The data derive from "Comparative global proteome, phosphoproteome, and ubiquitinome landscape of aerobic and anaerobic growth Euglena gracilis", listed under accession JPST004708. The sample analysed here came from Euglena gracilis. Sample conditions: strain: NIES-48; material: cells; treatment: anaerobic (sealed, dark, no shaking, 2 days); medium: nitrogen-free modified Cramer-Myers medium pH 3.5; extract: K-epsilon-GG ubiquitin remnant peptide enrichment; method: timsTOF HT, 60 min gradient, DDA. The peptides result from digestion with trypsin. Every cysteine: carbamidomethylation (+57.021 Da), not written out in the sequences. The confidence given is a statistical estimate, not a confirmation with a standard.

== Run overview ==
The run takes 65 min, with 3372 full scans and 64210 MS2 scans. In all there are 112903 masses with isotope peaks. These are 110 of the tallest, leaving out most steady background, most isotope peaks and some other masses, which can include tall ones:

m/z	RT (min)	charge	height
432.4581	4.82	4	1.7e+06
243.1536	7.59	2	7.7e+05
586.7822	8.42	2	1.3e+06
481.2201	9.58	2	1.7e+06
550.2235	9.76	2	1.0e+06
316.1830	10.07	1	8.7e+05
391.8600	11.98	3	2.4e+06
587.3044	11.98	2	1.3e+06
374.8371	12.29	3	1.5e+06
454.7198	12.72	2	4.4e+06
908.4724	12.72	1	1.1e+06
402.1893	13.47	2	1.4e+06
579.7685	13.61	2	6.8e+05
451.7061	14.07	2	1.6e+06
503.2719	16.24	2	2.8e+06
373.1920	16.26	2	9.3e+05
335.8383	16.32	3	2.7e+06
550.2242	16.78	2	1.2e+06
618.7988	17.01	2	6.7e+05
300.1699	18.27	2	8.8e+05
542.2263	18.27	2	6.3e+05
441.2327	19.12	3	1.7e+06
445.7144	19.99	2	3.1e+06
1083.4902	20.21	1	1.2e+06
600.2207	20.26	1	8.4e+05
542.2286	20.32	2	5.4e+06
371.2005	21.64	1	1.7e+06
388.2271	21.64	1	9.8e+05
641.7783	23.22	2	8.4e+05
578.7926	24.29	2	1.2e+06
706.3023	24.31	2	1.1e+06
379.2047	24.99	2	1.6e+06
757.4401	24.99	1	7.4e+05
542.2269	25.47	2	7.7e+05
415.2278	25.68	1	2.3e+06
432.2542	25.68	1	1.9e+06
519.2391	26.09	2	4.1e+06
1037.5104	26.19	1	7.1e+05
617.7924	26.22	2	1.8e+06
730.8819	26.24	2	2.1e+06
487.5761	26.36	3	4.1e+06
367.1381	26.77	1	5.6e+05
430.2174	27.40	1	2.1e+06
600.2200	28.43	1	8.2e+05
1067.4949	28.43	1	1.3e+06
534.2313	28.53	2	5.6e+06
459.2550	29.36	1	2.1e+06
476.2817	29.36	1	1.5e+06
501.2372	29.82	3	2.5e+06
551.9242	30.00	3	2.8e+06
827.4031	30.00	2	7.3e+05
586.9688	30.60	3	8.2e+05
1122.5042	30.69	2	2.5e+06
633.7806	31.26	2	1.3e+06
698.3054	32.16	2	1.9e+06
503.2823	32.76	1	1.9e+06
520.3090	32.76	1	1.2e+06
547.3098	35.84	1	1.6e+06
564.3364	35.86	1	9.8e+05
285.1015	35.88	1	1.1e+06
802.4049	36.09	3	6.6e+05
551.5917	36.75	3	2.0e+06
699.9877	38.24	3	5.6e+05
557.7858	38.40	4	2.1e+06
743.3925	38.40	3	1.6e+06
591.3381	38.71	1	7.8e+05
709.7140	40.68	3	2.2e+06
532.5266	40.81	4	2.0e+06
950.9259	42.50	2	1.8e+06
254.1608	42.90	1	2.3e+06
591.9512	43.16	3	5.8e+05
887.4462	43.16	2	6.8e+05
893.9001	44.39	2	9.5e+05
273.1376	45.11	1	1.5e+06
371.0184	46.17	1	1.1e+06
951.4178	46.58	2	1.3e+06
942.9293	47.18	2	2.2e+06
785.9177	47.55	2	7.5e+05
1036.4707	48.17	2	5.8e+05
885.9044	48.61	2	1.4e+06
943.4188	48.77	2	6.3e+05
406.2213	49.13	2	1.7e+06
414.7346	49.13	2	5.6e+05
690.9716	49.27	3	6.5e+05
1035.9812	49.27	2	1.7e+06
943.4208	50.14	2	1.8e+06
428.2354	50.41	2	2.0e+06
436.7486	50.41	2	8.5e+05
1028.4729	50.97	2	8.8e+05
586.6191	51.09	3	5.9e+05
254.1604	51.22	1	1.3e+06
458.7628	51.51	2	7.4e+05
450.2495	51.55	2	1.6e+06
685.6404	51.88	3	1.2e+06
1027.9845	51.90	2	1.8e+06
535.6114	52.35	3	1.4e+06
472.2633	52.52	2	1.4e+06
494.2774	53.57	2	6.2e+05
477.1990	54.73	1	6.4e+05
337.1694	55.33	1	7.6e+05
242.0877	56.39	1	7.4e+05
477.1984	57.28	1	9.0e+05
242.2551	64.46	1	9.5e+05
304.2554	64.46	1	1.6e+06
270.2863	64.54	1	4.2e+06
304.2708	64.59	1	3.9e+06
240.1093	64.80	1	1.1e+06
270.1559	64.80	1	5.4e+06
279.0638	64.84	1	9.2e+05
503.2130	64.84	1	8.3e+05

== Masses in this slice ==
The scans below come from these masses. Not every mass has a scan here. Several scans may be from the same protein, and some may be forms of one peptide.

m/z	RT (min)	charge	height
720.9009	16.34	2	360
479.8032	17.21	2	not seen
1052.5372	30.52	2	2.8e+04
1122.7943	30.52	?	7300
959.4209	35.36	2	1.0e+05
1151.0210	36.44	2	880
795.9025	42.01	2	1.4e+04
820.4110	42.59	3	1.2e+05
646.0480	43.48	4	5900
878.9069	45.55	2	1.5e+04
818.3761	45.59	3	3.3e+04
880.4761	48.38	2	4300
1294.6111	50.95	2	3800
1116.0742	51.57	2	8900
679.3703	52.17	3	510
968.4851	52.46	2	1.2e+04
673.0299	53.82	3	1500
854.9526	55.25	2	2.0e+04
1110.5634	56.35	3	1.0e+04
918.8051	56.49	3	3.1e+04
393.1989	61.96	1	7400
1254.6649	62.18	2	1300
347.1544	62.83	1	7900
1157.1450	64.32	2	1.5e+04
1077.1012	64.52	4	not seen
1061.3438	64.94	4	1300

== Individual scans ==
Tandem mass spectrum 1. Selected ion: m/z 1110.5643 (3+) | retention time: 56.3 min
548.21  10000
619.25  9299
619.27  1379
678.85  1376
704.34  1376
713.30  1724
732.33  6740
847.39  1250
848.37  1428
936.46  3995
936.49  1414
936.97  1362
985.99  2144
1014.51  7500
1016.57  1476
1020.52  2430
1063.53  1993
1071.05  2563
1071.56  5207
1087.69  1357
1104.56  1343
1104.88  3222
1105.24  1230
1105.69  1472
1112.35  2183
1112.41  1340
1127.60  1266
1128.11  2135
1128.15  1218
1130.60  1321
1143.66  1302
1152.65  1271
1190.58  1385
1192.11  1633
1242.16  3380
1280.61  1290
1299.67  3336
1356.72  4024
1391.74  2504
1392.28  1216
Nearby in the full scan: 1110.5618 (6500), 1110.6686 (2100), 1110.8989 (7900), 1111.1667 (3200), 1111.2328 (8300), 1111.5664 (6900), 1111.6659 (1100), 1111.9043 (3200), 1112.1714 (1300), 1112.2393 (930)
Best hit: AAEFEALDTQILGVSVDSQFSHLAWIQTPR 90%
Interpreted peaks: 1014.51 y18^2 | 732.33 b7 | 1071.56 y19^2+i | 936.46 y16^2 | 1242.16 y22^2 | 1299.67 y23^2 | 1104.88 p-NH3^3 | 1071.05 y19^2 | 1391.74 y25^2 | 985.99 y17^2 | 1128.11 y20^2+i | 619.27 b6 | 936.97 y16^2+i | 1104.56 p-H2O^3 | 1127.60 y20^2 | 847.39 b8

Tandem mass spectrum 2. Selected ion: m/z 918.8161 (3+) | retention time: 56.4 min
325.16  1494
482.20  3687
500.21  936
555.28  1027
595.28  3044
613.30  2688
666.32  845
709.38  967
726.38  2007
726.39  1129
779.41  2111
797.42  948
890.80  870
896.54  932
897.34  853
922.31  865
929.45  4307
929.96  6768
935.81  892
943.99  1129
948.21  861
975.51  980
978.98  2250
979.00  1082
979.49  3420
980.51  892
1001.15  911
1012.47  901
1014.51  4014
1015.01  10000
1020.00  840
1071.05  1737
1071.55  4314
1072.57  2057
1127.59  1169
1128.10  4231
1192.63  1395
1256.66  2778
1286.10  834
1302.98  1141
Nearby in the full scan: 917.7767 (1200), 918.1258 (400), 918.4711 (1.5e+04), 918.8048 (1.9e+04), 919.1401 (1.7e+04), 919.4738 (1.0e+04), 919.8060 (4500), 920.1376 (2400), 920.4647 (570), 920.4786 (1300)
Best hit: EIGAELLAVSVDSQFSHLAWIN(deam)TPR 40%; else EIGAELLAVSVDSQ(deam)FSHLAWINTPR 30%; else something unlisted 30%
The peaks do not settle the modification site.
Interpreted peaks (best match): 1015.01 y18^2 | 929.96 y16^2 | 1071.55 y19^2 | 1128.10 y20^2 | 979.49 y17^2 | 1256.66 y23^2 | 613.30 b6 | 779.41 y13^2 | 1192.63 y21^2 | 726.39 b7 | 975.51 b19-H2O^2 | 797.42 b8 | 896.54 b9

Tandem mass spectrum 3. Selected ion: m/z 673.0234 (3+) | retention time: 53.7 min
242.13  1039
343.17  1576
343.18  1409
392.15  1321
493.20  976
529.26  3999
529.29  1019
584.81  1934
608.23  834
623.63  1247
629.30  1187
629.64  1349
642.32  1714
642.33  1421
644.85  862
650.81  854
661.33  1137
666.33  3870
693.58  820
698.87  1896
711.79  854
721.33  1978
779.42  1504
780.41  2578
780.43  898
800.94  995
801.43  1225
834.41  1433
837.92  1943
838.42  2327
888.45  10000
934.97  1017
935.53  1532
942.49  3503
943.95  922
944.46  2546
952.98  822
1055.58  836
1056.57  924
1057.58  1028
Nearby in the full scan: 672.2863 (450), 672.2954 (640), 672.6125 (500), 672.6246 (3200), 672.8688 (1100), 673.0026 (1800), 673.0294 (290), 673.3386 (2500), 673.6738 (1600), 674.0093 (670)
Best hit: LQTDYLDILYLHWPAR 99%
Interpreted peaks: 888.45 y14^2 | 666.33 y5 | 942.49 y7 | 944.46 b8-H2O | 838.42 b13^2+i | 837.92 b13^2 | 584.81 y9^2 | 698.87 y11^2 | 779.42 y6 | 642.33 y10^2 | 343.18 b3 | 1057.58 b9-H2O | 529.29 y4 | 1056.57 y8+i | 943.95 y15-NH3^2 | 780.43 y12^2 | 1055.58 y8

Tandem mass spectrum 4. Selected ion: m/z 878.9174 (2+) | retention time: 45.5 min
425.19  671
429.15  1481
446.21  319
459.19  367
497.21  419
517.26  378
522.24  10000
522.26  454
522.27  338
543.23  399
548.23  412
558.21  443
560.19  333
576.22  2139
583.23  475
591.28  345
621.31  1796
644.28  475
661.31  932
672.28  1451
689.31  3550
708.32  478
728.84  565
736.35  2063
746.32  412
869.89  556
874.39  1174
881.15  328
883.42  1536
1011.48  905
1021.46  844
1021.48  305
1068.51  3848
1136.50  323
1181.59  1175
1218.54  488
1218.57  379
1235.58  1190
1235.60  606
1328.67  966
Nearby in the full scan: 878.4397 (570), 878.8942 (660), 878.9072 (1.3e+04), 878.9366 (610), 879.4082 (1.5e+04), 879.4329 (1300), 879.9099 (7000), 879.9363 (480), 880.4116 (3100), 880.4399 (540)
Best hit: GDAGQFLGQFDVPSYR 99%
Interpreted peaks: 1068.51 y9 | 689.31 b7 | 576.22 b6 | 736.35 y6 | 621.31 y5 | 883.42 y7 | 672.28 b7-NH3 | 1235.58 b12 | 1181.59 y10 | 874.39 b9 | 1328.67 y11 | 1011.48 y8 | 728.84 y12^2 | 869.89 p-H2O^2 | 1218.54 b12-NH3 | 558.21 b6-H2O | 746.32 b8 | 591.28 y10^2 | 522.27 y4 | 1136.50 b11 | 1021.48 b10

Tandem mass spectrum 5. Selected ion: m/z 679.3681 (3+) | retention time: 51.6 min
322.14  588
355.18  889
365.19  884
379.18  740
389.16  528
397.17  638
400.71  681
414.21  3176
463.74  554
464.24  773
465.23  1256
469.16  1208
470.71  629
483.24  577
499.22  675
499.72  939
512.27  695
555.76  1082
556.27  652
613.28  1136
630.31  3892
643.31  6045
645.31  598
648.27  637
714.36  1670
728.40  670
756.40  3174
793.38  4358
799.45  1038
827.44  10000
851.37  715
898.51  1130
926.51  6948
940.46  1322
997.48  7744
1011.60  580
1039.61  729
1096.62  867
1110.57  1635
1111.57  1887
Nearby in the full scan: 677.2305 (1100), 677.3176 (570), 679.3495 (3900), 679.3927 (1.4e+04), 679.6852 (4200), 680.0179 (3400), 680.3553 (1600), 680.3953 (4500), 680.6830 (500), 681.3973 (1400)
Best hit: NGRLAMIAVLGFYFQHAK 90%
Interpreted peaks: 827.44 b8 | 997.48 y8 | 926.51 b9 | 643.31 b6 | 793.38 y6 | 630.31 y5 | 756.40 b7 | 1111.57 y9+i | 1110.57 y9 | 940.46 y7 | 613.28 y5-NH3 | 898.51 a9 | 555.76 y9^2 | 799.45 a8 | 1096.62 b11 | 1039.61 b10 | 556.27 y9^2+i | 1011.60 a10

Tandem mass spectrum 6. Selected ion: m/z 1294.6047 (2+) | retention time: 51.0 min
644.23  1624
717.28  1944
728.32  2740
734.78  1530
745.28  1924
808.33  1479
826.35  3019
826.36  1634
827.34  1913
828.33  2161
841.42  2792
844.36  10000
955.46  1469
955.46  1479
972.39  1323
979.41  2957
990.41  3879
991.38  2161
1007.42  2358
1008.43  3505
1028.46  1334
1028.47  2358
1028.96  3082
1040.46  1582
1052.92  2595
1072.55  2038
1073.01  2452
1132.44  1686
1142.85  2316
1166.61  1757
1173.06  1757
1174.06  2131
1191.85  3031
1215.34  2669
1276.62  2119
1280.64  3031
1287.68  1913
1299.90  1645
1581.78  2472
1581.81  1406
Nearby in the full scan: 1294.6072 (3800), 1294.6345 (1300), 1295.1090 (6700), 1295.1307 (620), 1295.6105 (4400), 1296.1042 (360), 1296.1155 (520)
Best hit: ENSDPTTVYPGFDPLNLTTDYTK 90%
Interpreted peaks: 844.36 b8 | 990.41 b9-NH3 | 1280.64 y11 | 979.41 a9 | 841.42 y7 | 728.32 y6 | 1581.78 y14 | 1007.42 b9 | 745.28 b7 | 827.34 b8-NH3 | 1173.06 y21^2 | 826.36 b8-H2O | 644.23 b6 | 955.46 y8

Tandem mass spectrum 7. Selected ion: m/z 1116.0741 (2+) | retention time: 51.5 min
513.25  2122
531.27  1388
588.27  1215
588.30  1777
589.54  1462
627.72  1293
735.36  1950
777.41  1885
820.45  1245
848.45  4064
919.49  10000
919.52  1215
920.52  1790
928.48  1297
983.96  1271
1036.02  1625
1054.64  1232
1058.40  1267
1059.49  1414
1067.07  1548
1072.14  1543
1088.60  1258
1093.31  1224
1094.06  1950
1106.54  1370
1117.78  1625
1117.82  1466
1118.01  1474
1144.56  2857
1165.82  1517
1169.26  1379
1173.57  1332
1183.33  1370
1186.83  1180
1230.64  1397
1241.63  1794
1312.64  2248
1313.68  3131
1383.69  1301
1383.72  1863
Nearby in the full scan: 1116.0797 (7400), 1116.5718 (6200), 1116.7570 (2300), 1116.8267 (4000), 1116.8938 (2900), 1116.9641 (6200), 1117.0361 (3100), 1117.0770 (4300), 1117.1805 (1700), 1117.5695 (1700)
Best hit: AAFGALGFIAPAPPAPYEESVR 60%; else something unlisted 40%
Interpreted peaks: 919.49 b10 | 848.45 b9 | 1144.56 y10 | 1312.64 y12 | 735.36 b8 | 588.30 b7 | 1036.02 y20-H2O^2 | 531.27 b6 | 1383.69 y13

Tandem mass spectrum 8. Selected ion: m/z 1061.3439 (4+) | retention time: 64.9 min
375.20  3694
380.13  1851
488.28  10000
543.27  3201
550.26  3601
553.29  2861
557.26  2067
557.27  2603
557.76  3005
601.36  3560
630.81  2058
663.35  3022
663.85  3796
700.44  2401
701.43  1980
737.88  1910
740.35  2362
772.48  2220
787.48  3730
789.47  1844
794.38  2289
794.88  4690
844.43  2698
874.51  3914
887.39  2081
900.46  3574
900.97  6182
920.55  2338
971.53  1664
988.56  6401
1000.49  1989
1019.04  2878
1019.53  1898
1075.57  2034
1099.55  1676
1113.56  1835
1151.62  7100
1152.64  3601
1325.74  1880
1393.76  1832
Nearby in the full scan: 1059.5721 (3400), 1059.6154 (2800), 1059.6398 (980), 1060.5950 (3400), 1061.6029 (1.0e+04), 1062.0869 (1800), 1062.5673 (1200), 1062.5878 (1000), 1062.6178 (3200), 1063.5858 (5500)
Best hit: VLPGWGTAGIM(ox)LIFMTLFAIFLTIILEIYNSSVILDIK 60%; else something unlisted 40%
Interpreted peaks: 1151.62 y10 | 988.56 y9 | 874.51 y8 | 787.48 y7 | 1152.64 y10+i | 601.36 y5 | 700.44 y6 | 701.43 y6+i | 1325.74 b13 | 1393.76 y12 | 1099.55 b11 | 971.53 y9-NH3

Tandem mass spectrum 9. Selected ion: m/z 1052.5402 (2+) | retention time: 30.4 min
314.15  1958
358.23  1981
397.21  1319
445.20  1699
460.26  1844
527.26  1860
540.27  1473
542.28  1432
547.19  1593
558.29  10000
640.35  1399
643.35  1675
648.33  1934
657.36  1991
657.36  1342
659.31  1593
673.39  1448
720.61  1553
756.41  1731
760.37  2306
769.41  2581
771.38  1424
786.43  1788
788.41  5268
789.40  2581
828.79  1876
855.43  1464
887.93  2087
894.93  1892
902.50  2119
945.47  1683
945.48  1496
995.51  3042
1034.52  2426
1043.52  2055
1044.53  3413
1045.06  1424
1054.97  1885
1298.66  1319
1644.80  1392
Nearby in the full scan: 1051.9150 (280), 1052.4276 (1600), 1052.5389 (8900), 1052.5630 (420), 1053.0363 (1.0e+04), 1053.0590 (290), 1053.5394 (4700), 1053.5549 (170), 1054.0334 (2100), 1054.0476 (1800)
Best hit: TITLEVESNDTIDNVKAK(gg) 75%; else TITLEVESNDTIDNVK(gg)AK 10%
The peaks do not settle the modification site.
Interpreted peaks (best match): 788.41 y6 | 789.40 y6+i | 1043.52 p-H2O^2 | 894.93 y15^2 | 786.43 b7 | 445.20 int. EVES | 945.48 y16^2 | 855.43 b8-H2O | 673.39 y5 | 771.38 y6-NH3 | 1644.80 b15 | 657.36 b6 | 1298.66 b12-H2O

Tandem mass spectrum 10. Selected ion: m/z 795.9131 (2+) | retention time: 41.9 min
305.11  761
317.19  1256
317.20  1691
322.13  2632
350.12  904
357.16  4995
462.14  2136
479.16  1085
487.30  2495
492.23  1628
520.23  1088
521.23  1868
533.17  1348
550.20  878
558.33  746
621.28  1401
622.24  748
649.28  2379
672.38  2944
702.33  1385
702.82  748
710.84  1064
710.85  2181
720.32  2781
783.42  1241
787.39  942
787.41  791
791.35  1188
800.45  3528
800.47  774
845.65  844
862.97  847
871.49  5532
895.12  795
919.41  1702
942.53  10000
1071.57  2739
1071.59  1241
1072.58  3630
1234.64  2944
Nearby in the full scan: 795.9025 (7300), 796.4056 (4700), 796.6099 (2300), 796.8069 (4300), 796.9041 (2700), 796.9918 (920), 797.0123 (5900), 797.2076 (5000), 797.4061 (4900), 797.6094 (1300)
Best hit: GIWYEAAQNAGIGLK 99%
Interpreted peaks: 942.53 y10 | 871.49 y9 | 1072.58 y11+i | 672.38 y7 | 1234.64 y12 | 720.32 b6 | 1071.57 y11 | 487.30 y5 | 649.28 b5 | 710.85 y13^2 | 919.41 b8 | 702.33 b6-H2O | 783.42 y8-NH3 | 791.35 b7 | 520.23 b4 | 787.41 p-NH3^2 | 800.47 y8 | 558.33 y6

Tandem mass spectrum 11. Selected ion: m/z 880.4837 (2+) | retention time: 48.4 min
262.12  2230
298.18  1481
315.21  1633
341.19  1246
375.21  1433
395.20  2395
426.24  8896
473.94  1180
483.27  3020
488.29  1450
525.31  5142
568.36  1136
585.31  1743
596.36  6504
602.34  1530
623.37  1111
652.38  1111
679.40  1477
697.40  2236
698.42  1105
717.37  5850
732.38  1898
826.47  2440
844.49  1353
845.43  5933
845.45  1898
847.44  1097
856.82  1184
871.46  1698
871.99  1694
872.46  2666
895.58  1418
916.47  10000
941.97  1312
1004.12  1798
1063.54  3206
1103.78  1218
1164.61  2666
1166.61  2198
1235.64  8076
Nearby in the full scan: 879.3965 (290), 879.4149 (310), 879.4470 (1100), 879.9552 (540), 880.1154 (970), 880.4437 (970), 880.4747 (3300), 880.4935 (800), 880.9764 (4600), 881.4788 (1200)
Best hit: LALQVATFAQDNLISR 90%
Interpreted peaks: 916.47 y8 | 1235.64 y11 | 596.36 b6 | 717.37 y6 | 525.31 b5 | 1063.54 y9 | 1164.61 y10 | 826.47 b8-H2O | 697.40 b7 | 845.45 y7 | 585.31 y5-NH3 | 871.46 p-H2O^2 | 871.99 p-NH3^2 | 602.34 y5 | 679.40 b7-H2O | 844.49 b8 | 698.42 b7+i

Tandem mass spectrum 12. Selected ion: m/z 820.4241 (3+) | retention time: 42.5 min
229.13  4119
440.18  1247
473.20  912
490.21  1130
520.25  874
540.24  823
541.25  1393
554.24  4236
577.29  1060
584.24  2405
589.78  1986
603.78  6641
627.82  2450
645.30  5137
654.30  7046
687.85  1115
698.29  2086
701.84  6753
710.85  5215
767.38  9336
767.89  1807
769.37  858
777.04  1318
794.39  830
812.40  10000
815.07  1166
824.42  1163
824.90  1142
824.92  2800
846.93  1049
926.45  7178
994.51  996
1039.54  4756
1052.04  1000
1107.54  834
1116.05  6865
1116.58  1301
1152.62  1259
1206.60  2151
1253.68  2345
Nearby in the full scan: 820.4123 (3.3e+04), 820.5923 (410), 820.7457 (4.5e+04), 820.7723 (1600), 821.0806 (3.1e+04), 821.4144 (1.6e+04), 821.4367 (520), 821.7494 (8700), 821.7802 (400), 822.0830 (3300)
Best hit: MGPDRPIPDQVTIINPK(gg)DEPL 90%
Interpreted peaks: 812.40 y6 | 767.38 b7 | 926.45 y7 | 654.30 b6 | 1116.05 b19^2 | 701.84 b13-H2O^2 | 603.78 b11^2 | 710.85 b13^2 | 645.30 b12-H2O^2 | 1039.54 y8 | 554.24 b10^2 | 1253.68 y10 | 1206.60 b11 | 1152.62 y9 | 824.42 b15^2 | 846.93 y14^2 | 1107.54 b10 | 794.39 y6-H2O | 540.24 b5-NH3

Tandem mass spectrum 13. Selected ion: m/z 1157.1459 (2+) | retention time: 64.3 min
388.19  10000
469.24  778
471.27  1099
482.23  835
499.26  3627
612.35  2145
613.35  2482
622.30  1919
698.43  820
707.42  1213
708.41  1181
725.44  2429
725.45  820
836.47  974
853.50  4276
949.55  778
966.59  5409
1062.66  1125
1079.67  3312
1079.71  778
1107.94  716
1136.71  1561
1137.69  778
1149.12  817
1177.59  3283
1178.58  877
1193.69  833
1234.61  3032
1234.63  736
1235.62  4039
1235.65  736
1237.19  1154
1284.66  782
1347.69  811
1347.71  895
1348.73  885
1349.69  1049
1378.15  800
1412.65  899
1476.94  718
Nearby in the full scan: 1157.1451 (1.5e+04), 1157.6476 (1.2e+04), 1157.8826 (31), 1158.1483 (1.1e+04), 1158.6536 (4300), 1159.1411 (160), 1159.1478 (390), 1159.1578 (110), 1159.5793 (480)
Best hit: LNTGIILQIIGPVMDISFPSGK 90%
Interpreted peaks: 966.59 b9 | 853.50 b8 | 1235.62 y12+i | 1079.67 b10 | 1177.59 y11 | 1234.61 y12 | 612.35 b6 | 622.30 y6 | 1136.71 b11 | 707.42 b7-H2O | 708.41 b7-NH3 | 1062.66 b10-NH3 | 836.47 b8-NH3 | 1178.58 y11+i | 725.45 b7 | 1347.69 y13 | 949.55 b9-NH3 | 1137.69 b11+i

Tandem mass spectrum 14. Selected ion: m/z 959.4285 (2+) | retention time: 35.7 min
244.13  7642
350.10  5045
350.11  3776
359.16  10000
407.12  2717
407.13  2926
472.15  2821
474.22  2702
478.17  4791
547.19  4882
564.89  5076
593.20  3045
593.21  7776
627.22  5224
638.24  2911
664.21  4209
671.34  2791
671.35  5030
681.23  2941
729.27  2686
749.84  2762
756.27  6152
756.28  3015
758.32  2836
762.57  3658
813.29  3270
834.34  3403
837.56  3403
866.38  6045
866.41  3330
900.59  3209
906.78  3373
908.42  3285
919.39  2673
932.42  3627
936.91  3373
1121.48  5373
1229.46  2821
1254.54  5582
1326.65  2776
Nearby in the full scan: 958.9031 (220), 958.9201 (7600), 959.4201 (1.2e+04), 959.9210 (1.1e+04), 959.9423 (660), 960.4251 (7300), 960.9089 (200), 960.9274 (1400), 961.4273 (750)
Best hit: GEYAGDYGFDTAGLAADPK 90%
Interpreted peaks: 593.21 b6 | 671.35 y7 | 478.17 b5 | 866.41 y17^2 | 813.29 b8 | 756.28 b7 | 1229.46 b12-H2O

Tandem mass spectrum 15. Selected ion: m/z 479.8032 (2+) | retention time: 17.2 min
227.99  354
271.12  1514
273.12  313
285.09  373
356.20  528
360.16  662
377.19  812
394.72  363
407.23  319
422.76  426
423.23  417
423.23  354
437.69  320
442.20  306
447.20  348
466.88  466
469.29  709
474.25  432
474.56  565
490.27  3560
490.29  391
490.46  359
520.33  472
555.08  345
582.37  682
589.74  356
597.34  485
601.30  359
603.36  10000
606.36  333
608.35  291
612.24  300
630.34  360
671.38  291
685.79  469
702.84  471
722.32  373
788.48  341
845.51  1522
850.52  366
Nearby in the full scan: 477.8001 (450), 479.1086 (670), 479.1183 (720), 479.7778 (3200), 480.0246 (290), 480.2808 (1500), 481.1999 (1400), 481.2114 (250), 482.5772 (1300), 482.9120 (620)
Best hit: LK(gg)LLTTR 95%
Interpreted peaks: 603.36 y5 | 845.51 y6 | 490.29 y4

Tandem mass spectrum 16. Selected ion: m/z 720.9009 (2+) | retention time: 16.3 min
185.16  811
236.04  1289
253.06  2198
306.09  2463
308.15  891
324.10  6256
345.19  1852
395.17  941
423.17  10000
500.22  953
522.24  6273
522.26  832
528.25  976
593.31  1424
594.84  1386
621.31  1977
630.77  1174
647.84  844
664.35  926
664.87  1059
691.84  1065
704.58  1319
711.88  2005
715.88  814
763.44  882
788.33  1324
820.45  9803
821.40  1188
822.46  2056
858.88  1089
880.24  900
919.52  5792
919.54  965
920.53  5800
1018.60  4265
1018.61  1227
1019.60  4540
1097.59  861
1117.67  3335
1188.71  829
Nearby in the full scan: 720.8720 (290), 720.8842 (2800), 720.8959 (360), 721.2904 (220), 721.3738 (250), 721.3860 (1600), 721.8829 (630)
Best hit: DHAVVVGVYRPTK 99%
Interpreted peaks: 820.45 y7 | 1019.60 y9+i | 1018.60 y9 | 1117.67 y10 | 711.88 p-H2O^2 | 621.31 b6 | 594.84 y11^2 | 919.54 y8 | 664.35 y5 | 763.44 y6 | 647.84 b12^2 | 522.26 b5 | 1188.71 y11

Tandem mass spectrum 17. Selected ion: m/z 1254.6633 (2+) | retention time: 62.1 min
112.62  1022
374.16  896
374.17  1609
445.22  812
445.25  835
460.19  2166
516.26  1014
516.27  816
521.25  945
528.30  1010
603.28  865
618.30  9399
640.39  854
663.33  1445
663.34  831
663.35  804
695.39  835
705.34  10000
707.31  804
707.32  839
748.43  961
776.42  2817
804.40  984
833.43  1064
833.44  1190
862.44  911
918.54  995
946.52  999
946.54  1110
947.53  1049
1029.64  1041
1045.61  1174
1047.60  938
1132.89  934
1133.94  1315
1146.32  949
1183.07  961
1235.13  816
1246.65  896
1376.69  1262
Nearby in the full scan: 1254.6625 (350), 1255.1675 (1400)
Best hit: LAM(ox)IAFLGLVSQANTTGVSPFQNL 90%
Interpreted peaks: 705.34 y6 | 618.30 y5 | 776.42 b7 | 1376.69 y13 | 833.44 b8 | 1045.61 b10 | 946.54 b9 | 947.53 b9+i | 918.54 a9 | 804.40 y7 | 748.43 a7 | 521.25 y4 | 374.16 int. NTTG | 445.25 b4 | 516.27 b5 | 663.35 b6

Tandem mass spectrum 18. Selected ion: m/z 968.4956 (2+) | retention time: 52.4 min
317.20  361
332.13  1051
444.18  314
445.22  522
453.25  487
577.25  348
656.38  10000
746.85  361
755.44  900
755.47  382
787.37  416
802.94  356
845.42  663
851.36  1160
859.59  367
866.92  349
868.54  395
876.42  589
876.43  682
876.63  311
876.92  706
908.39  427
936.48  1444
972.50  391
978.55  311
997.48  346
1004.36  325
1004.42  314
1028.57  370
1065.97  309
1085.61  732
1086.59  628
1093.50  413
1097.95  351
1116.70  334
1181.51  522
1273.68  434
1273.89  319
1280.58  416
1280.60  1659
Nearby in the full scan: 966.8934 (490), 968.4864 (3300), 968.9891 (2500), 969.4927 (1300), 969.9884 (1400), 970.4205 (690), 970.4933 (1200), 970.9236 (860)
Best hit: LAM(ox)LCM(ox)VGCIVPELLGK 90%
Interpreted peaks: 656.38 y6 | 936.48 p-CH4SO^2 | 851.36 b7 | 1085.61 y10 | 876.43 y15^2 | 1086.59 y10+i | 1181.51 b10 | 908.39 b8 | 787.37 b7-CH4SO | 1280.58 b11 | 868.54 y8 | 755.47 y7 | 1028.57 y9 | 802.94 y14^2 | 1004.42 b9-CH4SO

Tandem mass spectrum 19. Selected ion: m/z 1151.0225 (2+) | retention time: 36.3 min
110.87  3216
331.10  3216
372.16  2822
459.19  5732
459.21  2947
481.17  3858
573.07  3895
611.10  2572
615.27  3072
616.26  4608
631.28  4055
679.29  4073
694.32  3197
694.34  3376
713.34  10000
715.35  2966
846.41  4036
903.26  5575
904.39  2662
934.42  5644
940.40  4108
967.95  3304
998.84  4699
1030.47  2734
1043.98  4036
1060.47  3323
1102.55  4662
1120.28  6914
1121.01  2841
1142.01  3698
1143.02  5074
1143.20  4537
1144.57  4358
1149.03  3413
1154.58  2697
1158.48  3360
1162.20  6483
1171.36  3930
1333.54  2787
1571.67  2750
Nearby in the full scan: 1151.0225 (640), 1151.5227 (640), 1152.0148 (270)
Best hit: GTNVSATVDGQLSMVM(ox)GEDM(ox)VK 80%; else GTNVSATVDGQLSM(ox)VMGEDM(ox)VK 5%
The peaks do not settle the modification site.
Interpreted peaks (best match): 713.34 b8-NH3 | 940.40 y8 | 1142.01 p-H2O^2 | 1158.48 y10 | 459.21 b5 | 1571.67 y14 | 1030.47 b11

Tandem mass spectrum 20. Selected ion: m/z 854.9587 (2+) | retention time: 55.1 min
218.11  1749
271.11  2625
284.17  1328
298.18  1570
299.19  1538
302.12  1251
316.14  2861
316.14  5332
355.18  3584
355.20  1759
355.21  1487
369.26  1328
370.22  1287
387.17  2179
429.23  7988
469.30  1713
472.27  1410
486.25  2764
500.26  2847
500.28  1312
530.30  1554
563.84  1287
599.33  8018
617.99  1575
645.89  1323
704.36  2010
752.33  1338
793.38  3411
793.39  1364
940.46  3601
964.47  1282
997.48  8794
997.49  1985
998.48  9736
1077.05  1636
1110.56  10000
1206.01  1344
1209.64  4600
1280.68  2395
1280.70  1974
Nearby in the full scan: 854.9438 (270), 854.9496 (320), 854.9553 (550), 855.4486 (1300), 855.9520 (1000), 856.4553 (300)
Against scan 5, this peptide measures about 327.18 Da lighter. The peaks in common include that scan's y6, y7, y8 and y9.
Best hit: LAMIAVLGFYFQHAK 99%
Interpreted peaks: 1110.56 y9 | 1209.64 y10 | 940.46 y7 | 1280.68 y11 | 997.49 y8 | 355.20 y3 | 793.39 y6 | 500.28 b5

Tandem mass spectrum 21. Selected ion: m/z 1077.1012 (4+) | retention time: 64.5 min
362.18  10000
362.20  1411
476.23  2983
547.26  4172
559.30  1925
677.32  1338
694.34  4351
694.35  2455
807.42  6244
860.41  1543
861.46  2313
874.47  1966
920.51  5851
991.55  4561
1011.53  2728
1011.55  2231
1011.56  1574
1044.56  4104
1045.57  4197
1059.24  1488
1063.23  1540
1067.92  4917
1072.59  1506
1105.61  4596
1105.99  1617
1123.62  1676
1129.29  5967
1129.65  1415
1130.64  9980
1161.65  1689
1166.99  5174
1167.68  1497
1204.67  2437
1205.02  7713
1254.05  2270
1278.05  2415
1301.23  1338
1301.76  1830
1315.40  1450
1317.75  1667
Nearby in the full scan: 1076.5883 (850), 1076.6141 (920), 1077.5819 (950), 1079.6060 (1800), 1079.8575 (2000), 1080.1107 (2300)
Best hit: QPEAEGKIRGTLLLSLAFM(ox)EALTIYGLVVALAIIFANPFV 60%; else something unlisted 40%
Interpreted peaks: 1205.02 b34^3+i | 807.42 y7 | 1129.29 b32^3 | 920.51 y8 | 1166.99 b33^3 | 1067.92 b30^3 | 1105.61 b31^3 | 991.55 y9 | 694.35 y6 | 1204.67 b34^3 | 1317.75 y37^3 | 1072.59 p-H2O^4 | 1315.40 b37^3 | 362.20 y3 | 677.32 y6-NH3

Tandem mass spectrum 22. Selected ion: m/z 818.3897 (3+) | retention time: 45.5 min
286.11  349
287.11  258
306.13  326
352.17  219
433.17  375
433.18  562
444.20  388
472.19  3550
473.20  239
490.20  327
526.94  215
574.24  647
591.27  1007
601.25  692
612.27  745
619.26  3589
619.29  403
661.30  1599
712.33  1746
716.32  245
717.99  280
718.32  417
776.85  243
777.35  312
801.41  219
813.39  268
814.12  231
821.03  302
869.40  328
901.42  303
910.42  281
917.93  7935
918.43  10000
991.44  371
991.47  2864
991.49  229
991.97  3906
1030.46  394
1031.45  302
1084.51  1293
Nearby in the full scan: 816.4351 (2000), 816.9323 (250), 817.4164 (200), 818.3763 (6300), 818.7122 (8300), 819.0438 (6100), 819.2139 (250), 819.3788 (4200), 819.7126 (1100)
Best hit: DGLWFPNAEPPAHLTGEYPADR 90%
Interpreted peaks: 918.43 y17^2+i | 917.93 y17^2 | 991.97 y18^2+i | 991.47 y18^2 | 712.33 y13^2 | 1084.51 y19^2 | 601.25 b5-H2O | 619.29 b5 | 1030.46 b9 | 869.40 y16^2 | 777.35 y14^2+i | 901.42 b8 | 1031.45 b9+i | 813.39 b7-NH3 | 716.32 b6 | 776.85 y14^2

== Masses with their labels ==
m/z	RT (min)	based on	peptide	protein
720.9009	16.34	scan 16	DHAVVVGVYRPTK	Nop1p
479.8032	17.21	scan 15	LK(gg)LLTTR	Glyceraldehyde-3-phosphate dehydrogenase (A0A0S3IUP6)
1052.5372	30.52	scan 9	TITLEVESNDTIDNVKAK(gg) (site uncertain)	Ubiquitin-ribosomal protein eL40 fusion protein (A0A7L5NVQ0)
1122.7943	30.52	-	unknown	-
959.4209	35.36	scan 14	GEYAGDYGFDTAGLAADPK	LHCPII
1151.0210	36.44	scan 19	GTNVSATVDGQLSMVM(ox)GEDM(ox)VK (site uncertain)	Glyceraldehyde-3-phosphate dehydrogenase (A0A0S3IUP6)
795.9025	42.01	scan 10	GIWYEAAQNAGIGLK	Chloroplast light-harvesting complex I protein Lhca1 (A4QPI5)
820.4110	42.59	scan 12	MGPDRPIPDQVTIINPK(gg)DEPL	40S ribosomal protein S3 (A0A7L5NVN2)
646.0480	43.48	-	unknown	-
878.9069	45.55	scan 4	GDAGQFLGQFDVPSYR	PSBO
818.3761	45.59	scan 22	DGLWFPNAEPPAHLTGEYPADR	Chloroplast light-harvesting complex I protein Lhca1 (A4QPI5)
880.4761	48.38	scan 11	LALQVATFAQDNLISR	MS-ICL
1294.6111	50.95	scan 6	ENSDPTTVYPGFDPLNLTTDYTK	a variant or close relative of Chloroplast light-harvesting complex I protein Lhca1 (A4QPI5)
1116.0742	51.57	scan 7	AAFGALGFIAPAPPAPYEESVR (uncertain)	Protoporphyrinogen oxidase (F5BT24), if the peptide is right
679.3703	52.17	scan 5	NGRLAMIAVLGFYFQHAK	Lhca9
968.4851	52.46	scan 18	LAM(ox)LCM(ox)VGCIVPELLGK	Chloroplast light-harvesting complex I protein Lhca1 (A4QPI5)
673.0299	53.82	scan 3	LQTDYLDILYLHWPAR	Aldo/keto reductase (Q27SQ2)
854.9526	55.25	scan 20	LAMIAVLGFYFQHAK	Lhca9
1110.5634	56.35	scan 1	AAEFEALDTQILGVSVDSQFSHLAWIQTPR	prx2
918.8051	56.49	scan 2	EIGAELLAVSVDSQFSHLAWIN(deam)TPR (only a guess)	prx1, if the peptide is right
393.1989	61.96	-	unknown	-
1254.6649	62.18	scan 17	LAM(ox)IAFLGLVSQANTTGVSPFQNL	Lhca10
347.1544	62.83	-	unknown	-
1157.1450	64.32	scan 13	LNTGIILQIIGPVMDISFPSGK	atpB
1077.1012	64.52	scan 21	QPEAEGKIRGTLLLSLAFM(ox)EALTIYGLVVALAIIFANPFV (uncertain)	atpH, if the peptide is right
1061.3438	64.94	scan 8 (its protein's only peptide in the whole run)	VLPGWGTAGIM(ox)LIFMTLFAIFLTIILEIYNSSVILDIK (uncertain)	psbH, if the peptide is right (rests on one peptide)

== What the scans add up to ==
- Scans 5 and 20: 2 peptides of Chloroplast light-harvesting complex I protein (Lhca9, A8HPE0, Euglena gracilis). These scans cover residues 113-130 of its 556 residues.
- Scans 6, 10, 18 and 22: 4 peptides of Chloroplast light-harvesting complex I protein Lhca1 (A4QPI5, Euglena gracilis) or of its close relatives.
- Scans 15 and 19: 2 peptides of Glyceraldehyde-3-phosphate dehydrogenase (A0A0S3IUP6, Euglena gracilis). These scans cover residues 199-205 and 413-434 of its 460 residues.